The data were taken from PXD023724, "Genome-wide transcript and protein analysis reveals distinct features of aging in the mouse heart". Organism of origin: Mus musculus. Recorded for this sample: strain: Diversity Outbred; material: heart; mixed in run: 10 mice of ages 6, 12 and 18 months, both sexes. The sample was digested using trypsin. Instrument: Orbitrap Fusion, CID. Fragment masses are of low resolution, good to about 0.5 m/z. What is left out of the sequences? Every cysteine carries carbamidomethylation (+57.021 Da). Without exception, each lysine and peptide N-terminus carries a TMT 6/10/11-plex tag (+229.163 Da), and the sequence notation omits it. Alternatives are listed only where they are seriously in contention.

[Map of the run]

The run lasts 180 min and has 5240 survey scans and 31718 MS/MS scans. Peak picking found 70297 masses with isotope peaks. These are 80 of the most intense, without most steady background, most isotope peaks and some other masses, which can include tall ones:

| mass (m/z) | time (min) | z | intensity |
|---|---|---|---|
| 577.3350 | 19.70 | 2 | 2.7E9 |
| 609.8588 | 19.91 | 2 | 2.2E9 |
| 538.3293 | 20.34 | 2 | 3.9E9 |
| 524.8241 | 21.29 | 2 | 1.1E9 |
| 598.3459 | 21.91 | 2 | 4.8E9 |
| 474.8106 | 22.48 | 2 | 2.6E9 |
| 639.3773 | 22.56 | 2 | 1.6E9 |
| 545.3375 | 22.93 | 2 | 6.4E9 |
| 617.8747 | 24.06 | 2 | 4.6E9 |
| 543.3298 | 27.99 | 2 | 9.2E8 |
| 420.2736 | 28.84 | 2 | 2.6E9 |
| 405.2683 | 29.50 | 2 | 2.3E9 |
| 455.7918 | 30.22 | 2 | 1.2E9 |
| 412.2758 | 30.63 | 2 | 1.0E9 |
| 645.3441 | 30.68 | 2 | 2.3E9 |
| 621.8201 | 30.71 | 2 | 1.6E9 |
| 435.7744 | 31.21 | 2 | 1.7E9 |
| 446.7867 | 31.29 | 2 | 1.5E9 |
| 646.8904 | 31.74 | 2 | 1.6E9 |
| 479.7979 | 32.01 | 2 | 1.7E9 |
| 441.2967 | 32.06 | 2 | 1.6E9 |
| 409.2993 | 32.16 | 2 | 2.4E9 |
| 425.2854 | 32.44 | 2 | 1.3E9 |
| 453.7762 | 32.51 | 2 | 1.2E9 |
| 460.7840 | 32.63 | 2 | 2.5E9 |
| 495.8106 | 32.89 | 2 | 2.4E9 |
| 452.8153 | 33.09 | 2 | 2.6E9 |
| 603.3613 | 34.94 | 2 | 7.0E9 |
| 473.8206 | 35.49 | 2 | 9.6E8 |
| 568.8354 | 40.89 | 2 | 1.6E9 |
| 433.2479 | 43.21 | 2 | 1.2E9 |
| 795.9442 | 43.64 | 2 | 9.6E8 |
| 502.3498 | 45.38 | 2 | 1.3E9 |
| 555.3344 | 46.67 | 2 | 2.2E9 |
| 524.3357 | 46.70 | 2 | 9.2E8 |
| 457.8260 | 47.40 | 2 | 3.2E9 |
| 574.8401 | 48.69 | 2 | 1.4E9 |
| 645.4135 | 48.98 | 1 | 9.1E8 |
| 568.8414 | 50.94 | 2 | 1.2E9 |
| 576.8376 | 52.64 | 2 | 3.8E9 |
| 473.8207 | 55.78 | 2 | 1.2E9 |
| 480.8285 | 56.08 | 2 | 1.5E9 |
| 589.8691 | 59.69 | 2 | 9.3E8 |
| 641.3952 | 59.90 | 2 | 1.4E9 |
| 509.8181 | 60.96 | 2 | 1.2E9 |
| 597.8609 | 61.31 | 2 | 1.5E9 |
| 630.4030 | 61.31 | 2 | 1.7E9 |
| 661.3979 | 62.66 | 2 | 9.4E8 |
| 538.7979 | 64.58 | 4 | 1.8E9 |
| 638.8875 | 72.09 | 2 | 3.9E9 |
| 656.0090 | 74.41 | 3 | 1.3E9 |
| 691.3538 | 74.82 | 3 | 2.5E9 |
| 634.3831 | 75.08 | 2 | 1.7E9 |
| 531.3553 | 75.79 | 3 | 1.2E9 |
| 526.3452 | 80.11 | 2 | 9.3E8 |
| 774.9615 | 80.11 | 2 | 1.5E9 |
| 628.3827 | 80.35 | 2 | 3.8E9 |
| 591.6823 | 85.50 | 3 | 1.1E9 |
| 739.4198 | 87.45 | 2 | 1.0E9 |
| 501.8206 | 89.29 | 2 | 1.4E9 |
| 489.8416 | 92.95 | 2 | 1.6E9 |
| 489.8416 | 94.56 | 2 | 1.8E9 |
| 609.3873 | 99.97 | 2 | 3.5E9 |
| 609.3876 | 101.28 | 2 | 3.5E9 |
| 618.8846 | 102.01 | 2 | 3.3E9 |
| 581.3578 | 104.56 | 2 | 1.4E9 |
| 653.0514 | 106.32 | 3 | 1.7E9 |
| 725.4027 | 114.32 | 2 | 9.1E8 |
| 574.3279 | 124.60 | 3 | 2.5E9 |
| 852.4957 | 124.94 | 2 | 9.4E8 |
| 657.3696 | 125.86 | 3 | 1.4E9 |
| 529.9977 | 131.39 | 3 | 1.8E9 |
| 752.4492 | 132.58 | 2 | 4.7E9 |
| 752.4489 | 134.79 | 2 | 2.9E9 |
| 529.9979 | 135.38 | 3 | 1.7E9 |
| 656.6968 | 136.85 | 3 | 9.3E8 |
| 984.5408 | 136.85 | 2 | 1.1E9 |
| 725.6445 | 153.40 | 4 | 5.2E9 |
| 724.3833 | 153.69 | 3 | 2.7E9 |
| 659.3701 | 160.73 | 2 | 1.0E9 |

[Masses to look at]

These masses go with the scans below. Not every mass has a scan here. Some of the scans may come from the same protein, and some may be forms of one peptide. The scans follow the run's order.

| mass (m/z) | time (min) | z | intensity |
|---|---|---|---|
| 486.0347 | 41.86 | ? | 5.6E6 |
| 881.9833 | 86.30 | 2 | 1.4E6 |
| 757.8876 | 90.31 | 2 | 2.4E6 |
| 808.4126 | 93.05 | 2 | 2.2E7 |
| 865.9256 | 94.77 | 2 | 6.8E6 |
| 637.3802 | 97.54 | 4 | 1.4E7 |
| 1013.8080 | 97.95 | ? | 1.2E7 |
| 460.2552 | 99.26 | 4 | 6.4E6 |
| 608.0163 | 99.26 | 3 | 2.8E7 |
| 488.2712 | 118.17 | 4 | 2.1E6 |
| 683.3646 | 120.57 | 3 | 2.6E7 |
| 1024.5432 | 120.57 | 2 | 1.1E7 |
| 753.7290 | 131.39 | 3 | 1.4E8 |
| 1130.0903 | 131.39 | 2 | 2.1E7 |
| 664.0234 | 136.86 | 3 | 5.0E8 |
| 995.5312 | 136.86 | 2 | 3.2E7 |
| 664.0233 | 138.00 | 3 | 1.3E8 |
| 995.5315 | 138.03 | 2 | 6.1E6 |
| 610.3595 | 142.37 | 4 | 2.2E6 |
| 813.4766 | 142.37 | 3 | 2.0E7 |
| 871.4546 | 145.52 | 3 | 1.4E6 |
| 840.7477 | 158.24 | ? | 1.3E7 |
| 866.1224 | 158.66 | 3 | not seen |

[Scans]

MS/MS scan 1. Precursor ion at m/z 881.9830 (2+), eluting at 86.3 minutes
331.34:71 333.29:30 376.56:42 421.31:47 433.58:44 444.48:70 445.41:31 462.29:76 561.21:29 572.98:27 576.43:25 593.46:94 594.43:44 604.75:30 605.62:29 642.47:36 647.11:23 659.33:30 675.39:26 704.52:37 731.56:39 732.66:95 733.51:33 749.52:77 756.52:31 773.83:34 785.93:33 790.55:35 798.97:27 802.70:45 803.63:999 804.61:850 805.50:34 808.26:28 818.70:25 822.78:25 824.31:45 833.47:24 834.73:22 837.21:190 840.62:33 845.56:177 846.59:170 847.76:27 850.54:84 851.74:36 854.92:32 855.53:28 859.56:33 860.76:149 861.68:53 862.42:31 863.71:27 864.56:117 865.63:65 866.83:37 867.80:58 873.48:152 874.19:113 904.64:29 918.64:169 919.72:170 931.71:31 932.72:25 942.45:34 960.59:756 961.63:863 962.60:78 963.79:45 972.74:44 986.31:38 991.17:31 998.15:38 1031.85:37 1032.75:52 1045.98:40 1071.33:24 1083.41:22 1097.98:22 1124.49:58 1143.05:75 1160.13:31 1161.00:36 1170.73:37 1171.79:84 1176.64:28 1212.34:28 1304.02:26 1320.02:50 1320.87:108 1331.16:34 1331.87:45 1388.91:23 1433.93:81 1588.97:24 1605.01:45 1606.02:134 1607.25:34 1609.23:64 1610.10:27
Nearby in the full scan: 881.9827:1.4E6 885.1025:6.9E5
Sequence: TICQLDPICGK
Estimated confidence: almost certain, 99%
Peaks accounted for: 593.46: y3, 803.63: y5, 918.64: y6, 331.34: b1, 444.48: b2, 732.66: b4, 845.56: b5, 960.59: b6, 1170.73: b8, 704.52: a4, 594.43: y3 iso1, 733.51: b4 iso1

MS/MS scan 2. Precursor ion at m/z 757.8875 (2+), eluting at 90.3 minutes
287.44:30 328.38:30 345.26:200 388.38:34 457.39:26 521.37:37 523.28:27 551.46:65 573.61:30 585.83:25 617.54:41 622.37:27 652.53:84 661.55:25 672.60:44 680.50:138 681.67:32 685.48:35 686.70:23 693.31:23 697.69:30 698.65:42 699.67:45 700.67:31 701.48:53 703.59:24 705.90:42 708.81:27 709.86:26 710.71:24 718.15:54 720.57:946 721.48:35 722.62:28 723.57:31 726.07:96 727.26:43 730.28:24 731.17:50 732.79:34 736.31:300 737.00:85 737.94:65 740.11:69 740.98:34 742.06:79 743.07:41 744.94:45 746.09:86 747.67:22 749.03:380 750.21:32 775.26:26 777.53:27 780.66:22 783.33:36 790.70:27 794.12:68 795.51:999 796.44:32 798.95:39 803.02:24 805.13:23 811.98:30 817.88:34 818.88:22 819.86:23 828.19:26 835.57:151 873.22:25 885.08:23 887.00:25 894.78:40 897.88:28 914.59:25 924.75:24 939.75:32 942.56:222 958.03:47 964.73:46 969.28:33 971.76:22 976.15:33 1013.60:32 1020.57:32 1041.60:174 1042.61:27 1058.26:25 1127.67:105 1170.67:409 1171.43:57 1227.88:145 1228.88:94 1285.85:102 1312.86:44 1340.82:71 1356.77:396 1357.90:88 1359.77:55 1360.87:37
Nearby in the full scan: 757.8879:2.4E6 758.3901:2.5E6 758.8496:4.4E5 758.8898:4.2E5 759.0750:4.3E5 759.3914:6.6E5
Sequence: GTYEDFVEGLR
Estimated confidence: almost certain, 99%
Peaks accounted for: 345.26: y3, 720.57: y6, 835.57: y7, 1127.67: y9, 388.38: b2, 551.46: b3, 680.50: b4, 795.51: b5, 942.56: b6, 1041.60: b7, 1170.67: b8, 1227.88: b9, 1340.82: b10, 457.39: y4-NH3, 777.53: b5-H2O, 652.53: a4, 914.59: a6, 1013.60: a7, 749.03: prec-H2O^2, 681.67: b4 iso1, 721.48: y6 iso1, 796.44: b5 iso1, 1042.61: b7 iso1, 1228.88: b9 iso1

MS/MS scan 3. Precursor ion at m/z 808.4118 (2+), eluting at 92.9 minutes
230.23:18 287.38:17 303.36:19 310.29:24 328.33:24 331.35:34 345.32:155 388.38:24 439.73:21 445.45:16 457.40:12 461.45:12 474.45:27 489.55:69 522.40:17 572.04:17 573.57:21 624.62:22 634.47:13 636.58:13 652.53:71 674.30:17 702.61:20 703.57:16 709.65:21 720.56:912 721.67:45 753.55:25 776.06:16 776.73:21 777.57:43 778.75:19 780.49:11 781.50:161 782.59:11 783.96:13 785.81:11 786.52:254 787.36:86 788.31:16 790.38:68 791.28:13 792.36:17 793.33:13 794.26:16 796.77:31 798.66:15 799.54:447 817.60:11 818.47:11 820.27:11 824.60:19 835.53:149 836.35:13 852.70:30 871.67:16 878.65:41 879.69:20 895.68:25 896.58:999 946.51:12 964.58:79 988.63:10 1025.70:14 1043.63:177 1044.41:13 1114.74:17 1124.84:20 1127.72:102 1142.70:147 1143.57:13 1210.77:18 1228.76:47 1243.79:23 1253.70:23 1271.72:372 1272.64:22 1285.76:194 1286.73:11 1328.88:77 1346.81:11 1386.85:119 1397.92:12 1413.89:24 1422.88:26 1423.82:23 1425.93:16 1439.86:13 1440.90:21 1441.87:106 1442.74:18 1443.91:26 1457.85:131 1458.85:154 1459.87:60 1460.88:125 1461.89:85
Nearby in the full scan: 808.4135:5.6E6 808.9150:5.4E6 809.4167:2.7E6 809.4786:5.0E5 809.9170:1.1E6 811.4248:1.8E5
Against scan 2, this peptide measures about 101.05 Da heavier. Recurring here: scan 2's y3, y6, y7 and y9. Shifted by that mass: scan 2's b2 to 489.55 (b3 here), b3 to 652.53 (b4 here), b4 to 781.50 (b5 here), b5 to 896.58 (b6 here), b6 to 1043.63 (b7 here).
Sequence: TGTYEDFVEGLR
Estimated confidence: almost certain, 99%
Peaks accounted for: 345.32: y3, 474.45: y4, 573.57: y5, 720.56: y6, 835.53: y7, 964.58: y8, 1127.72: y9, 1228.76: y10, 1285.76: y11, 331.35: b1, 388.38: b2, 489.55: b3, 652.53: b4, 781.50: b5, 896.58: b6, 1043.63: b7, 1142.70: b8, 1271.72: b9, 1328.88: b10, 1441.87: b11, 328.33: y3-NH3, 878.65: b6-H2O, 1253.70: b9-H2O, 624.62: a4, 753.55: a5, 1243.79: a9, 1413.89: a11, 799.54: prec-H2O^2, 721.67: y6 iso1, 782.59: b5 iso1, 836.35: y7 iso1, 879.69: b6-H2O iso1, 1143.57: b8 iso1, 1272.64: b9 iso1, 1286.73: y11 iso1, 1442.74: b11 iso1

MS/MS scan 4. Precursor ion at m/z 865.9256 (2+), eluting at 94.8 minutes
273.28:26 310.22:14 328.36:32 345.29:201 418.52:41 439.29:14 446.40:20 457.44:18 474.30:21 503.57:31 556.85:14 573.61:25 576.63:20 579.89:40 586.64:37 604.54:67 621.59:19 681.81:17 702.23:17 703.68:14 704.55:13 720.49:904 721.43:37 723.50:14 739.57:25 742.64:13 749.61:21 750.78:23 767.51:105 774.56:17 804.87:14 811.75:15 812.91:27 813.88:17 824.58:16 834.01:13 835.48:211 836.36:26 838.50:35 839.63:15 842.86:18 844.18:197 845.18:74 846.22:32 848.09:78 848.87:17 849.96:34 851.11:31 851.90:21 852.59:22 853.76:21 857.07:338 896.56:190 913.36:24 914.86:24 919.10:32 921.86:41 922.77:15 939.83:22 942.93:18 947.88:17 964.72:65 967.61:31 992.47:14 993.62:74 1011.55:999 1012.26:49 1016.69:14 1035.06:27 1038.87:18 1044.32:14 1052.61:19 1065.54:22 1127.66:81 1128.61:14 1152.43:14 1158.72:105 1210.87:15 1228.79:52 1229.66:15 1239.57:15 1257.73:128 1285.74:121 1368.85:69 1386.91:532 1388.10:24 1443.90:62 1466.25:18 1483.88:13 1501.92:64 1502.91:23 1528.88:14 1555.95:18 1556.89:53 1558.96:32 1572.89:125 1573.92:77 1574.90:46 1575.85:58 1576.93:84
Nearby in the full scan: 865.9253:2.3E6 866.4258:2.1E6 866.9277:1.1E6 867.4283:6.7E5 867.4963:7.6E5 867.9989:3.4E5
Compared with scan 3, the neutral mass is about 115.03 Da heavier. Recurring here: scan 3's y4, y5, y6, y7, y8, y9, y10 and y11. Moved by the same mass: that scan's b2 to 503.57 (b3 here), b3 to 604.54 (b4 here), b4 to 767.51 (b5 here), b5 to 896.56 (b6 here), b6 to 1011.55 (b7 here).
Sequence: DTGTYEDFVEGLR
Estimated confidence: almost certain, 99%
Peaks accounted for: 474.30: y4, 573.61: y5, 720.49: y6, 835.48: y7, 964.72: y8, 1127.66: y9, 1228.79: y10, 1285.74: y11, 1386.91: y12, 503.57: b3, 604.54: b4, 767.51: b5, 896.56: b6, 1011.55: b7, 1158.72: b8, 1257.73: b9, 1443.90: b11, 1556.89: b12, 328.36: y3-NH3, 749.61: b5-H2O, 993.62: b7-H2O, 739.57: a5, 345.29: b1 or y3, 857.07: prec-H2O^2, 721.43: y6 iso1, 836.36: y7 iso1, 1128.61: y9 iso1, 1229.66: y10 iso1, 1388.10: y12 iso1

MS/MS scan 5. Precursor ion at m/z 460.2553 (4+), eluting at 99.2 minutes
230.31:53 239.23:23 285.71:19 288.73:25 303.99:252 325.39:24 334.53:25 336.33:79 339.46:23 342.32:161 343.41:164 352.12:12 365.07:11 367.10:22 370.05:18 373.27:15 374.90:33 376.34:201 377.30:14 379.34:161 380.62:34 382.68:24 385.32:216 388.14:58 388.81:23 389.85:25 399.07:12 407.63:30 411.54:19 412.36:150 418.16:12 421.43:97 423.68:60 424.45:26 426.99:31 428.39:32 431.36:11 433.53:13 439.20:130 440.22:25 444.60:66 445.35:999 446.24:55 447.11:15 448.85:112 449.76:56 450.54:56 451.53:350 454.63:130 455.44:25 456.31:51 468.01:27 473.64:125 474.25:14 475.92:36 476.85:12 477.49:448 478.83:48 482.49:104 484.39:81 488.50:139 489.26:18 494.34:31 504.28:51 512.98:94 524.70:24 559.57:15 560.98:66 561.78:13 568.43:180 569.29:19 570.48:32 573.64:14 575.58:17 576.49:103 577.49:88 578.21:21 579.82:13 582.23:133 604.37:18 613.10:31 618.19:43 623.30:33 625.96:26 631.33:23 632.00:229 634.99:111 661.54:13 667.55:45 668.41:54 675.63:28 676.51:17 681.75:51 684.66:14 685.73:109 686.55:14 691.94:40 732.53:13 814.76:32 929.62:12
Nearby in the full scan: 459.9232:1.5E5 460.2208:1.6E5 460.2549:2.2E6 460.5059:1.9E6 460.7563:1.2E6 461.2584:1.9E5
Sequence: LLNDEDPVVVTK with a calcium ion in place of two protons (+37.947 Da); the site is not settled
Estimated confidence: highly likely, 90%
Peaks accounted for: 376.34: y1, 477.49: y2, 576.49: y3, 675.63: y4, 512.98: y7^2, 634.99: y9^2, 691.94: y10^2, 343.41: b1, 570.48: b3, 484.39: b6^2, 632.00: b9^2, 568.43: y8-H2O^2, 667.55: b4-H2O, 377.30: y1 iso1

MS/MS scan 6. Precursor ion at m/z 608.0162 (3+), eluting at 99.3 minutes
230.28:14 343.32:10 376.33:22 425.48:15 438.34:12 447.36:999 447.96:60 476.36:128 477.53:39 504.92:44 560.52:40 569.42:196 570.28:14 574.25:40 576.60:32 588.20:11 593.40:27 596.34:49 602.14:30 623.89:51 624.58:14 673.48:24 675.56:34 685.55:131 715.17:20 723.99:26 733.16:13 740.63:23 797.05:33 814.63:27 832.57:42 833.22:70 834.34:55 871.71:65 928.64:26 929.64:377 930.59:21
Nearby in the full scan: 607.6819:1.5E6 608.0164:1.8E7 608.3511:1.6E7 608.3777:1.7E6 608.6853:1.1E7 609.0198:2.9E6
Against scan 5, the neutral mass is about 15.97 Da lighter. The peaks in common include scan 5's y1, y3 and y4. Shifted by that mass, divided by the ion's charge: that scan's b6^2 to 476.36, b9^2 to 623.89, y7^2 to 504.92.
Sequence: LLNDEDPVVVTK with a sodium ion in place of a proton (+21.982 Da); the site is not settled
Estimated confidence: highly likely, 90%
Peaks accounted for: 376.33: y1, 576.60: y3, 675.56: y4, 871.71: y6, 504.92: y7^2, 569.42: y8^2, 740.63: y11^2, 685.55: b4, 814.63: b5, 476.36: b6^2, 623.89: b9^2, 673.48: b10^2, 723.99: b11^2, 560.52: y8-H2O^2, 715.17: b11-H2O^2

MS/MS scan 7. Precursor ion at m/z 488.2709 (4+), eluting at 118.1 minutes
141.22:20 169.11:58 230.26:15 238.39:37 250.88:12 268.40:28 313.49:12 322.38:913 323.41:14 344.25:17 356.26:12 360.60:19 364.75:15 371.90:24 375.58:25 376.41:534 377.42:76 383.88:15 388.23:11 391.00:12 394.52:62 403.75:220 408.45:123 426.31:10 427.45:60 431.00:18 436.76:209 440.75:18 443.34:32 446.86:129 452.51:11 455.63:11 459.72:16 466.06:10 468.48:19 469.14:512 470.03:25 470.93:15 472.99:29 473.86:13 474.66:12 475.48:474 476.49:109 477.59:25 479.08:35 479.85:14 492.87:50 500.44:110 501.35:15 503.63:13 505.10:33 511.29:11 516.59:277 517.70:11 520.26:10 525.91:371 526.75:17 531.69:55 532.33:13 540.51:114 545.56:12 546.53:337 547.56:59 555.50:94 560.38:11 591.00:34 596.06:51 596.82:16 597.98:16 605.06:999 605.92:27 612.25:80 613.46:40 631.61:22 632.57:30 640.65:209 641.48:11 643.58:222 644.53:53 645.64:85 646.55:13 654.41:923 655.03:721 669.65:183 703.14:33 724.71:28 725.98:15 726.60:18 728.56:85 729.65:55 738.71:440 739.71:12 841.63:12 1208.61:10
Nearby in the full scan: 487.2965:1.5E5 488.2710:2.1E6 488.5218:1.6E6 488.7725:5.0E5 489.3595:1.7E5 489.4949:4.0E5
Sequence: NVGLDIEAEVPAVK with a calcium ion in place of two protons (+37.947 Da) (unlocalised)
Estimated confidence: highly likely, 90%
Peaks accounted for: 376.41: y1, 475.48: y2, 238.39: y2^2, 546.53: y3, 643.58: y4, 322.38: y4^2, 371.90: y5^2, 555.50: y8^2, 612.25: y9^2, 669.65: y10^2, 443.34: b2, 500.44: b3, 728.56: b5, 505.10: b7^2, 540.51: b8^2, 605.06: b9^2, 654.41: b10^2, 703.14: b11^2, 738.71: b12^2, 724.71: y5-H2O, 596.06: b9-H2O^2, 645.64: b10-H2O^2, 377.42: y1 iso1, 476.49: y2 iso1, 501.35: b3 iso1, 547.56: y3 iso1, 644.53: y4 iso1

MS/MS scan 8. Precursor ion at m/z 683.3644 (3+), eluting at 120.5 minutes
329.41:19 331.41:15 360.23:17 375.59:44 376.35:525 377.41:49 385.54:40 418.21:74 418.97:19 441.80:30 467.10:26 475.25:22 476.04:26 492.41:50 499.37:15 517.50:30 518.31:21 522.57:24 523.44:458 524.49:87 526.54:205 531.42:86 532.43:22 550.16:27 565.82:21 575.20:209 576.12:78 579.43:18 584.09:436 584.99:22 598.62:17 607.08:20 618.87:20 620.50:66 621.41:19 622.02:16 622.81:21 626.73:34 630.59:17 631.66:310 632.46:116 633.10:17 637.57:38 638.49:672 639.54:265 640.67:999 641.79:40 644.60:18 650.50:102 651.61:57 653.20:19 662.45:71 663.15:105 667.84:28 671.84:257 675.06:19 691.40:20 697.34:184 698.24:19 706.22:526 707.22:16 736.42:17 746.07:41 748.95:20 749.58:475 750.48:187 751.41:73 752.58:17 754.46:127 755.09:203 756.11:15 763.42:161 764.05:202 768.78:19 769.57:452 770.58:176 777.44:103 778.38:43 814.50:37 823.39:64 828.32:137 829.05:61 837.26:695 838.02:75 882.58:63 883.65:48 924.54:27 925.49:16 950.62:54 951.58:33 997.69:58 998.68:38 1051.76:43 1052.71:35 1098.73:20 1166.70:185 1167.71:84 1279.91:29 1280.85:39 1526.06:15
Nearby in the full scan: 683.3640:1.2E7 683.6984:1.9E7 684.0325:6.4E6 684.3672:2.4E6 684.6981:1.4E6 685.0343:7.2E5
Sequence: VYSAVSNTDLMDFK
Estimated confidence: almost certain, 99%
Peaks accounted for: 376.35: y1, 523.44: y2, 638.49: y3, 769.57: y4, 882.58: y5, 997.69: y6, 492.41: b2, 579.43: b3, 650.50: b4, 749.58: b5, 950.62: b7, 476.04: b7^2, 1051.76: b8, 526.54: b8^2, 1166.70: b9, 584.09: b9^2, 1279.91: b10, 640.67: b10^2, 706.22: b11^2, 763.42: b12^2, 837.26: b13^2, 620.50: y3-H2O, 517.50: b8-H2O^2, 631.66: b10-H2O^2, 754.46: b12-H2O^2, 377.41: y1 iso1, 524.49: y2 iso1, 621.41: y3-H2O iso1, 639.54: y3 iso1, 651.61: b4 iso1, 750.48: b5 iso1, 770.58: y4 iso1, 951.58: b7 iso1, 998.68: y6 iso1, 1052.71: b8 iso1, 1167.71: b9 iso1

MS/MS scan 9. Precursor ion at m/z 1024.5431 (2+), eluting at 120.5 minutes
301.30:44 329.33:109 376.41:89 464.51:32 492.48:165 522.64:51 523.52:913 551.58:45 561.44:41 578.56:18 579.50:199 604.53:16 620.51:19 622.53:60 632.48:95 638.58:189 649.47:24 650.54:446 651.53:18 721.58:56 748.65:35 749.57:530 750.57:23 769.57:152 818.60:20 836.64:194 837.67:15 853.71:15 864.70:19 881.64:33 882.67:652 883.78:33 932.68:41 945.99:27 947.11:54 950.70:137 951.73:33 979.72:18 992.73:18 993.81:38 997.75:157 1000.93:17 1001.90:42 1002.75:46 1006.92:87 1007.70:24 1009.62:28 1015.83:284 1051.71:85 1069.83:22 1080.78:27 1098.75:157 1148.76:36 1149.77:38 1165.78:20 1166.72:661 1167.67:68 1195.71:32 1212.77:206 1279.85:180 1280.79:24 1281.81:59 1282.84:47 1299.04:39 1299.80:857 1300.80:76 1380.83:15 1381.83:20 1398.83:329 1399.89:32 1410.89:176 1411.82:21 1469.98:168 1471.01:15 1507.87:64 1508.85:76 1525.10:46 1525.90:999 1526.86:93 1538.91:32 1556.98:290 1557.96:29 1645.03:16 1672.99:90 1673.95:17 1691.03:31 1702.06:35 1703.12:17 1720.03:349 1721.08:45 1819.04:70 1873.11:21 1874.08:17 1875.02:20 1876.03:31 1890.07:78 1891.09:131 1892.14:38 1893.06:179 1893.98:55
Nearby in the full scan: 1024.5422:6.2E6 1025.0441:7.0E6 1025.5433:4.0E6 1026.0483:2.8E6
The same neutral mass as scan 8, at another charge and at about the same time. The peaks in common include scan 8's b9, b10, y1, y2, y3, y4, y5 and y6.
Sequence: VYSAVSNTDLMDFK
Estimated confidence: almost certain, 99%
Peaks accounted for: 376.41: y1, 523.52: y2, 638.58: y3, 769.57: y4, 882.67: y5, 997.75: y6, 1098.75: y7, 1212.77: y8, 1299.80: y9, 1398.83: y10, 1469.98: y11, 1556.98: y12, 1720.03: y13, 329.33: b1, 492.48: b2, 579.50: b3, 650.54: b4, 749.57: b5, 836.64: b6, 950.70: b7, 1051.71: b8, 1166.72: b9, 1279.85: b10, 1410.89: b11, 1525.90: b12, 1672.99: b13, 620.51: y3-H2O, 864.70: y5-H2O, 979.72: y6-H2O, 1080.78: y7-H2O, 1195.71: y8-NH3, 1281.81: y9-H2O, 1380.83: y10-H2O, 1381.83: y10-NH3, 1538.91: y12-H2O, 1702.06: y13-H2O, 561.44: b3-H2O, 632.48: b4-H2O, 818.60: b6-H2O, 932.68: b7-H2O, 1148.76: b9-H2O, 1149.77: b9-NH3, 1507.87: b12-H2O, 1508.85: b12-NH3, 464.51: a2, 551.58: a3, 622.53: a4, 721.58: a5, 1015.83: prec-H2O^2, 651.53: b4 iso1, 750.57: b5 iso1, 837.67: b6 iso1, 883.78: y5 iso1, 951.73: b7 iso1, 1167.67: b9 iso1, 1280.79: b10 iso1, 1300.80: y9 iso1, 1399.89: y10 iso1, 1411.82: b11 iso1, 1471.01: y11 iso1, 1526.86: b12 iso1, 1557.96: y12 iso1, 1673.95: b13 iso1, 1703.12: y13-H2O iso1, 1721.08: y13 iso1

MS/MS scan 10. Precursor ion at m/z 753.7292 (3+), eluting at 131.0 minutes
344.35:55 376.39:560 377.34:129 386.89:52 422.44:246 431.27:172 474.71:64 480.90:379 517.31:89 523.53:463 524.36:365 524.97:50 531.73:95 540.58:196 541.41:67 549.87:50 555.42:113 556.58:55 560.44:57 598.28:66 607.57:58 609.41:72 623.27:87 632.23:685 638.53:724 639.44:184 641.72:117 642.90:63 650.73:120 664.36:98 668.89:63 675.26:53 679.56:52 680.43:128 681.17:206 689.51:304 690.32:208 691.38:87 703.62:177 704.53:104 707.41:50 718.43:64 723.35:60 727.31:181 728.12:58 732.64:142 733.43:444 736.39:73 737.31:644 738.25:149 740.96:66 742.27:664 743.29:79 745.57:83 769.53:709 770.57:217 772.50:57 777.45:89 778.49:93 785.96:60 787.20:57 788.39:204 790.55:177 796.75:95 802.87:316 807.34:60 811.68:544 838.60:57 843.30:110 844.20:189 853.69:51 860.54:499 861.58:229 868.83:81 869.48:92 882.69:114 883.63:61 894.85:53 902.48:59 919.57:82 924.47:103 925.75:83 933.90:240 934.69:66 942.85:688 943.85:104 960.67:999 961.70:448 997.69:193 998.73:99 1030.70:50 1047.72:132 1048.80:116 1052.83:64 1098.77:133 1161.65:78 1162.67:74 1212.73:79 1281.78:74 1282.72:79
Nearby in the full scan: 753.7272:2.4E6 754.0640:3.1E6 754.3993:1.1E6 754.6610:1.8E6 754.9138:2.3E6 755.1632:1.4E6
Against scan 9, this peptide measures about 211.09 Da heavier. Shared peaks include scan 9's y1, y2, y3, y4, y5, y6, y7 and y8. Moved by the same mass: scan 9's b1 to 540.58 (b3 here), b2 to 703.62 (b4 here), b3 to 790.55 (b5 here), b5 to 960.67 (b7 here), b6 to 1047.72 (b8 here).
Sequence: NPVYSAVSNTDLMDFK
Estimated confidence: almost certain, 99%
Peaks accounted for: 376.39: y1, 523.53: y2, 638.53: y3, 769.53: y4, 882.69: y5, 997.69: y6, 1098.77: y7, 549.87: y7^2, 1212.73: y8, 650.73: y9^2, 860.54: y13^2, 344.35: b1, 540.58: b3, 703.62: b4, 790.55: b5, 960.67: b7, 1047.72: b8, 1161.65: b9, 632.23: b10^2, 689.51: b11^2, 811.68: b13^2, 942.85: b15^2, 1281.78: y9-H2O, 1282.72: y9-NH3, 772.50: b5-H2O, 1030.70: b8-NH3, 680.43: b11-H2O^2, 377.34: y1 iso1, 541.41: b3 iso1, 639.44: y3 iso1, 704.53: b4 iso1, 770.57: y4 iso1, 883.63: y5 iso1, 961.70: b7 iso1, 998.73: y6 iso1

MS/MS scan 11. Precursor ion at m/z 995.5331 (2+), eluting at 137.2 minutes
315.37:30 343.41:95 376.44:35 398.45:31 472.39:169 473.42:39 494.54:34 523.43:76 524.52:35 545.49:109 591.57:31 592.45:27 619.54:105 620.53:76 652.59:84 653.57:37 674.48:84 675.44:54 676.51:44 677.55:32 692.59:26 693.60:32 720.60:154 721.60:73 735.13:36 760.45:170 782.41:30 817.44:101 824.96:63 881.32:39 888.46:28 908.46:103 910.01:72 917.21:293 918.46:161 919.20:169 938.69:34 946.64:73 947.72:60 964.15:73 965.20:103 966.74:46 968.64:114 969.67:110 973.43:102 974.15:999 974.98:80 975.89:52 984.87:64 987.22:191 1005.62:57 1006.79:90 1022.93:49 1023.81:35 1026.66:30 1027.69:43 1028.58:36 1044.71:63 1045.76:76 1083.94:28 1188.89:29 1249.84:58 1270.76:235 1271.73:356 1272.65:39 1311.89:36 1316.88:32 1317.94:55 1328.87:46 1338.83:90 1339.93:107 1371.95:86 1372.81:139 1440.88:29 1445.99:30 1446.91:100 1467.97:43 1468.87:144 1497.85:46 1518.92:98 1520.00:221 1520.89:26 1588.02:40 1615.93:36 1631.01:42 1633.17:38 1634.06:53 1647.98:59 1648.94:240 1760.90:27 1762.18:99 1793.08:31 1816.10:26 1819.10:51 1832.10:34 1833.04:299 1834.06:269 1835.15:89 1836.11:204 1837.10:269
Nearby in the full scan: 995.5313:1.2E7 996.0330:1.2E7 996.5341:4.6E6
Sequence: IEFTPEQIEEFK plus a sodium ion in place of a proton (+21.982 Da), site not determined
Estimated confidence: highly likely, 90%
Peaks accounted for: 376.44: y1, 523.43: y2, 652.59: y3, 1044.71: y6, 1270.76: y8, 1371.95: y9, 1518.92: y10, 1647.98: y11, 343.41: b1, 472.39: b2, 619.54: b3, 720.60: b4, 817.44: b5, 946.64: b6, 1338.83: b9, 1467.97: b10, 1026.66: y6-H2O, 1027.69: y6-NH3, 1631.01: y11-NH3, 315.37: a1, 591.57: a3, 692.59: a4, 473.42: b2 iso1, 524.52: y2 iso1, 653.57: y3 iso1, 721.60: b4 iso1, 1028.58: y6-NH3 iso1

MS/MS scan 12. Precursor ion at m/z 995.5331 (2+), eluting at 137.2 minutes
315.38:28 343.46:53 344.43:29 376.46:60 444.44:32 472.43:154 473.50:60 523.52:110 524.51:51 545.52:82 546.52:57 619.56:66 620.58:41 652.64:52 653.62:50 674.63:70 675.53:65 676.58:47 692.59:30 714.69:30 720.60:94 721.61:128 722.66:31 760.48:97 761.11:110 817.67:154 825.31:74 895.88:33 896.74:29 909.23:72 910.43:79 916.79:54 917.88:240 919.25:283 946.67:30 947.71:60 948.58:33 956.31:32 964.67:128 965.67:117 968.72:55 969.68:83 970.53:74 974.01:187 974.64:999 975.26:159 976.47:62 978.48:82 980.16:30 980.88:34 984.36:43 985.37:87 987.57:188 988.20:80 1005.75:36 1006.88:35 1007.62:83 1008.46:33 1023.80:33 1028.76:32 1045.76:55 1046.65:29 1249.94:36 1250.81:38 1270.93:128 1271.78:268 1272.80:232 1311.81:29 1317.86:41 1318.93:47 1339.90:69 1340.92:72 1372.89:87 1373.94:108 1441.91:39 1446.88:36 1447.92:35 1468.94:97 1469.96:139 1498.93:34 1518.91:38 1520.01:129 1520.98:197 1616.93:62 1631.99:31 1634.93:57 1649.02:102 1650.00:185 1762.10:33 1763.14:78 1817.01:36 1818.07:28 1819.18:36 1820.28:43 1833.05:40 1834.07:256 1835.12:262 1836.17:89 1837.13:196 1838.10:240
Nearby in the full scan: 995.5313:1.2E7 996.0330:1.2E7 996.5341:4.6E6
Sequence: IEFTPEQIEEFK, carrying a sodium ion in place of a proton (+21.982 Da) at an undetermined site
Estimated confidence: about even, 40%
Peaks accounted for: 376.46: y1, 523.52: y2, 652.64: y3, 1270.93: y8, 1518.91: y10, 343.46: b1, 472.43: b2, 619.56: b3, 720.60: b4, 817.67: b5, 968.72: b6, 1005.75: y6-NH3, 315.38: a1, 444.44: a2, 692.59: a4, 473.50: b2 iso1, 524.51: y2 iso1

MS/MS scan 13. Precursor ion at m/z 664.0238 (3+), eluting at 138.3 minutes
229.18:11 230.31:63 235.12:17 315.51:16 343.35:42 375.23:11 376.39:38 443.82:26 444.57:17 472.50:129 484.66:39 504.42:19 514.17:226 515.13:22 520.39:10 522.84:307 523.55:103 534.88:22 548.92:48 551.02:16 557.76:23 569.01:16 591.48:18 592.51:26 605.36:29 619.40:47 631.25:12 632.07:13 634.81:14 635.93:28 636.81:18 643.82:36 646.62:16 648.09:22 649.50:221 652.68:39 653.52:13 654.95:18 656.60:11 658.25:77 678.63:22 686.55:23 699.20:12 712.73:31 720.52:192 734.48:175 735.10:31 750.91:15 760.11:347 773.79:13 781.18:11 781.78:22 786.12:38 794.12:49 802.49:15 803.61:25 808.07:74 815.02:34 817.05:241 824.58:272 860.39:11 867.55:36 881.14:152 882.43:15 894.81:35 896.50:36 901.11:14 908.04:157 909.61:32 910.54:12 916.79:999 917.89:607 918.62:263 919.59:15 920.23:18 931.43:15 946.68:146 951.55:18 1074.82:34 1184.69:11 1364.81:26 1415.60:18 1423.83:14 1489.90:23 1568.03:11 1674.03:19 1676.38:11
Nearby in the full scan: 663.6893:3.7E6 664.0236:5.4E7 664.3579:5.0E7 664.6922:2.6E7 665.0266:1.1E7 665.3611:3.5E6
The same neutral mass as scan 11, in a different charge state. Recurring here: scan 11's b1, b2, b3, b4, b6, y1, y2 and y3.
Sequence: IEFTPEQIEEFK with a sodium ion in place of a proton (+21.982 Da); the site is not settled
Estimated confidence: highly likely, 90%
Peaks accounted for: 376.39: y1, 523.55: y2, 652.68: y3, 803.61: y4, 916.79: y5, 522.84: y6^2, 635.93: y8^2, 686.55: y9^2, 760.11: y10^2, 824.58: y11^2, 343.35: b1, 472.50: b2, 619.40: b3, 720.52: b4, 946.68: b6, 1074.82: b7, 734.48: b10^2, 808.07: b11^2, 514.17: y6-H2O^2, 918.62: a6, 658.25: prec-H2O^3, 653.52: y3 iso1, 917.89: y5 iso1

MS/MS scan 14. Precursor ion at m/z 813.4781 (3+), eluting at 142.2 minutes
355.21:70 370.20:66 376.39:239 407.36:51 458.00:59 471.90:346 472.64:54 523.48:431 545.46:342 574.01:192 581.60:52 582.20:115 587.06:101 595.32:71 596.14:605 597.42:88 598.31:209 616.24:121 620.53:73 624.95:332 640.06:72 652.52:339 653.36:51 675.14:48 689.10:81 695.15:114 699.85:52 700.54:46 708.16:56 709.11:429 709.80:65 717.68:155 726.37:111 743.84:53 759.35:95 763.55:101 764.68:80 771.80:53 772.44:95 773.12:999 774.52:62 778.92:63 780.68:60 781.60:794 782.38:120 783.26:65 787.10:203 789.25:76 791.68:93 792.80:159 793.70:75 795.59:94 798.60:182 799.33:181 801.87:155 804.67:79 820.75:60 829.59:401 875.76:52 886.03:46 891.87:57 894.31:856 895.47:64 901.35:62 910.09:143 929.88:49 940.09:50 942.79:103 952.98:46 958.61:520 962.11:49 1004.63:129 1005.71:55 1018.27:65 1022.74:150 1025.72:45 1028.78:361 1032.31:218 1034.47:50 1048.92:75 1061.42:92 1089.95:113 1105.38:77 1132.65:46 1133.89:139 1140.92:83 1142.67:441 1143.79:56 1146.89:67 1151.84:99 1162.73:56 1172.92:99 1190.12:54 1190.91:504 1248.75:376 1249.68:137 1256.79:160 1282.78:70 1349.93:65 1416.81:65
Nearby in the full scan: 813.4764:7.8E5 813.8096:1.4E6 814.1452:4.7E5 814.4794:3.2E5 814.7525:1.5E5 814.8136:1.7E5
Relative to scan 11, this peptide measures about 448.36 Da heavier. Shared peaks include scan 11's y1, y2 and y3.
Sequence: IKIEFTPEQIEEFK
Estimated confidence: almost certain, 99%
Peaks accounted for: 376.39: y1, 523.48: y2, 652.52: y3, 781.60: y4, 1022.74: y6, 1151.84: y7, 1248.75: y8, 624.95: y8^2, 1349.93: y9, 1048.92: y13^2, 942.79: b4, 471.90: b4^2, 1089.95: b5, 545.46: b5^2, 1190.91: b6, 596.14: b6^2, 709.11: b8^2, 773.12: b9^2, 829.59: b10^2, 894.31: b11^2, 958.61: b12^2, 1032.31: b13^2, 763.55: y4-H2O, 1004.63: y6-H2O, 1172.92: b6-H2O, 653.36: y3 iso1, 1249.68: y8 iso1

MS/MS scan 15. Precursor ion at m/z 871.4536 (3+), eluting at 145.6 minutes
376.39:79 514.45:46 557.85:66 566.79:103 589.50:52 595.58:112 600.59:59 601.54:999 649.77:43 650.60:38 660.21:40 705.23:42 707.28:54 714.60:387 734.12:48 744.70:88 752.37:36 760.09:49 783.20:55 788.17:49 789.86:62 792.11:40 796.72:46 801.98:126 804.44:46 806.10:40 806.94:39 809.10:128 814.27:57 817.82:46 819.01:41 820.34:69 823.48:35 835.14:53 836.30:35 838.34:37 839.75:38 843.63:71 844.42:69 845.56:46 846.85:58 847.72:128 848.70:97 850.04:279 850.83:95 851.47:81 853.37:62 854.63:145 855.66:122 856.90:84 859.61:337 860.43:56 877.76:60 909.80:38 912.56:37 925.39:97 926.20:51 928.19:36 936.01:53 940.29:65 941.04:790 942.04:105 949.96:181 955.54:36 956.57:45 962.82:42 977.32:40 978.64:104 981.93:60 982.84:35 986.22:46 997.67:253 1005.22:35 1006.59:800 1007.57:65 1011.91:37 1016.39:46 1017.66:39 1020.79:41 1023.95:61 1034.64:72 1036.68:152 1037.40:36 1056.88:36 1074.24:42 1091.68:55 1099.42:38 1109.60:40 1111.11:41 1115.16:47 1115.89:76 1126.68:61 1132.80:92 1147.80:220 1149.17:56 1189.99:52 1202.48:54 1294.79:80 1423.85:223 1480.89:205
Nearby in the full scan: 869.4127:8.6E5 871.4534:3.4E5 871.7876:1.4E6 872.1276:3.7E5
Sequence: VM[Oxidation]AGDEWLFEGPGTYIPQK
Estimated confidence: almost certain, 99%
Peaks accounted for: 376.39: y1, 601.54: y3, 714.60: y4, 877.76: y5, 978.64: y6, 1132.80: y8, 595.58: y9^2, 660.21: y10^2, 1005.22: y15^2, 1034.64: b7, 1147.80: b8, 1294.79: b9, 1423.85: b10, 1480.89: b11, 949.96: b15^2, 1006.59: b16^2, 809.10: b13-H2O^2, 941.04: b15-H2O^2, 997.67: b16-H2O^2, 859.61: b14-H2O^2 or y5-H2O

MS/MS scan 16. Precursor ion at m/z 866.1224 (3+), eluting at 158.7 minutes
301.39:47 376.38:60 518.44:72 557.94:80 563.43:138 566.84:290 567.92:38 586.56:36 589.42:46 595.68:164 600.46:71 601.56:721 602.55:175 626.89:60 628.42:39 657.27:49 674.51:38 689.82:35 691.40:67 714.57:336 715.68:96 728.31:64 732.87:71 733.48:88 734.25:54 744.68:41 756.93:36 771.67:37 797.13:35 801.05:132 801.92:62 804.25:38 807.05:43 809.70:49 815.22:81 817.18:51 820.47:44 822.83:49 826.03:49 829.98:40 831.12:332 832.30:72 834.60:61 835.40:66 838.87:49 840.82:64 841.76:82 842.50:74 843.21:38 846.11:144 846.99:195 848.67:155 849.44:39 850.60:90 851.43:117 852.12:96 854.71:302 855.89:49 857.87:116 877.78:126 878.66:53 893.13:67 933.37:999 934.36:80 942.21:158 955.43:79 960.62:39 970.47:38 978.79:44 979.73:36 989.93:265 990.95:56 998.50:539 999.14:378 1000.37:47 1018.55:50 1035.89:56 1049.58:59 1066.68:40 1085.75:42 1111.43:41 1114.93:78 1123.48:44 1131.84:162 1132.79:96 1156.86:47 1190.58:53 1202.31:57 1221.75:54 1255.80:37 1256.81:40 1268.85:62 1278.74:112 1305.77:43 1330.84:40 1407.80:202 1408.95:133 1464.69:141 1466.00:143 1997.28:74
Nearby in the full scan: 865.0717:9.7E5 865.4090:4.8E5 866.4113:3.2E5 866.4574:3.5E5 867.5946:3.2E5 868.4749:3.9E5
Relative to scan 15, the neutral mass is about 15.99 Da lighter. Shared peaks include scan 15's y1, y3, y4, y5, y6 and y9^2. Shifted by that mass: scan 15's b7 to 1018.55, b8 to 1131.84, b9 to 1278.74, b10 to 1407.80, b11 to 1464.69.
Sequence: VMAGDEWLFEGPGTYIPQK
Estimated confidence: almost certain, 99%
Peaks accounted for: 376.38: y1, 601.56: y3, 714.57: y4, 877.78: y5, 978.79: y6, 1035.89: y7, 518.44: y7^2, 595.68: y9^2, 1466.00: y11, 1018.55: b7, 1131.84: b8, 1278.74: b9, 1407.80: b10, 1464.69: b11, 942.21: b15^2, 998.50: b16^2, 1111.43: b18^2, 960.62: y6-H2O, 801.05: b13-H2O^2, 851.43: b14-H2O^2, 933.37: b15-H2O^2, 989.93: b16-H2O^2, 602.55: y3 iso1, 715.68: y4 iso1, 878.66: y5 iso1, 1408.95: b10 iso1

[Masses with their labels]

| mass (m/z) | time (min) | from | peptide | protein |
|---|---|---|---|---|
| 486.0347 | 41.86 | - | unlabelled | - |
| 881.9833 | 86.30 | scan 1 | TICQLDPICGK | Fbn1 |
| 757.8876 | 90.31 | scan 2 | GTYEDFVEGLR | Myl3 (or a close relative) |
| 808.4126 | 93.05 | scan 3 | TGTYEDFVEGLR | Myl3 |
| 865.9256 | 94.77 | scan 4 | DTGTYEDFVEGLR | Myl3 |
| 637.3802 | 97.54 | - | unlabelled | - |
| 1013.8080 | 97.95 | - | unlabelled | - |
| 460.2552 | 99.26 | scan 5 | LLNDEDPVVVTK with a calcium ion in place of two protons (+37.947 Da); the site is not settled | Jup |
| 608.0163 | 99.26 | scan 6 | LLNDEDPVVVTK plus a sodium ion in place of a proton (+21.982 Da), site not determined | Jup |
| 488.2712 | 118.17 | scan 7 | NVGLDIEAEVPAVK and a calcium ion in place of two protons (+37.947 Da), position not fixed by the fragments | Cct8 |
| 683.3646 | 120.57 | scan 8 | VYSAVSNTDLMDFK | Nppa |
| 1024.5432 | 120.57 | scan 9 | VYSAVSNTDLMDFK | Nppa |
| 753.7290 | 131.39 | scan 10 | NPVYSAVSNTDLMDFK | Nppa |
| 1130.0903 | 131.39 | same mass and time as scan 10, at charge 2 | NPVYSAVSNTDLMDFK | Nppa |
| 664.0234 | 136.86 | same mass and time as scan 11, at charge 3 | IEFTPEQIEEFK + a sodium ion in place of a proton (+21.982 Da) (site open) | Myl3 |
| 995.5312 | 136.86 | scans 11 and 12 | IEFTPEQIEEFK plus a sodium ion in place of a proton (+21.982 Da), site not determined | Myl3 |
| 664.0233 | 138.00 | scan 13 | IEFTPEQIEEFK with a sodium ion in place of a proton (+21.982 Da); the site is not settled | Myl3 |
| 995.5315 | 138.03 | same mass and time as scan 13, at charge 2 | IEFTPEQIEEFK with a sodium ion in place of a proton (+21.982 Da); the site is not settled | Myl3 |
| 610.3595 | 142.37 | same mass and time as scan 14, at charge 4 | IKIEFTPEQIEEFK | Myl3 |
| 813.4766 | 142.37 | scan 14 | IKIEFTPEQIEEFK | Myl3 |
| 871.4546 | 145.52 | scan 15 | VM[Oxidation]AGDEWLFEGPGTYIPQK | Mvp |
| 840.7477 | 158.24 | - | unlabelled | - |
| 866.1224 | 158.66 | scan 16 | VMAGDEWLFEGPGTYIPQK | Mvp |

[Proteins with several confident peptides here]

- Scans 2, 3, 4, 11, 13 and 14: 5 peptides of Myosin light chain 3 (Myl3, P09542). These scans cover residues 51-64 and 135-147 of its 204 residues. 1 of the peptides could also come from a close relative. Scan 12 may belong here too.
- Scans 8, 9 and 10: 2 peptides of Natriuretic peptides A (Nppa, P05125). These scans cover residues 25-40 of its 152 residues.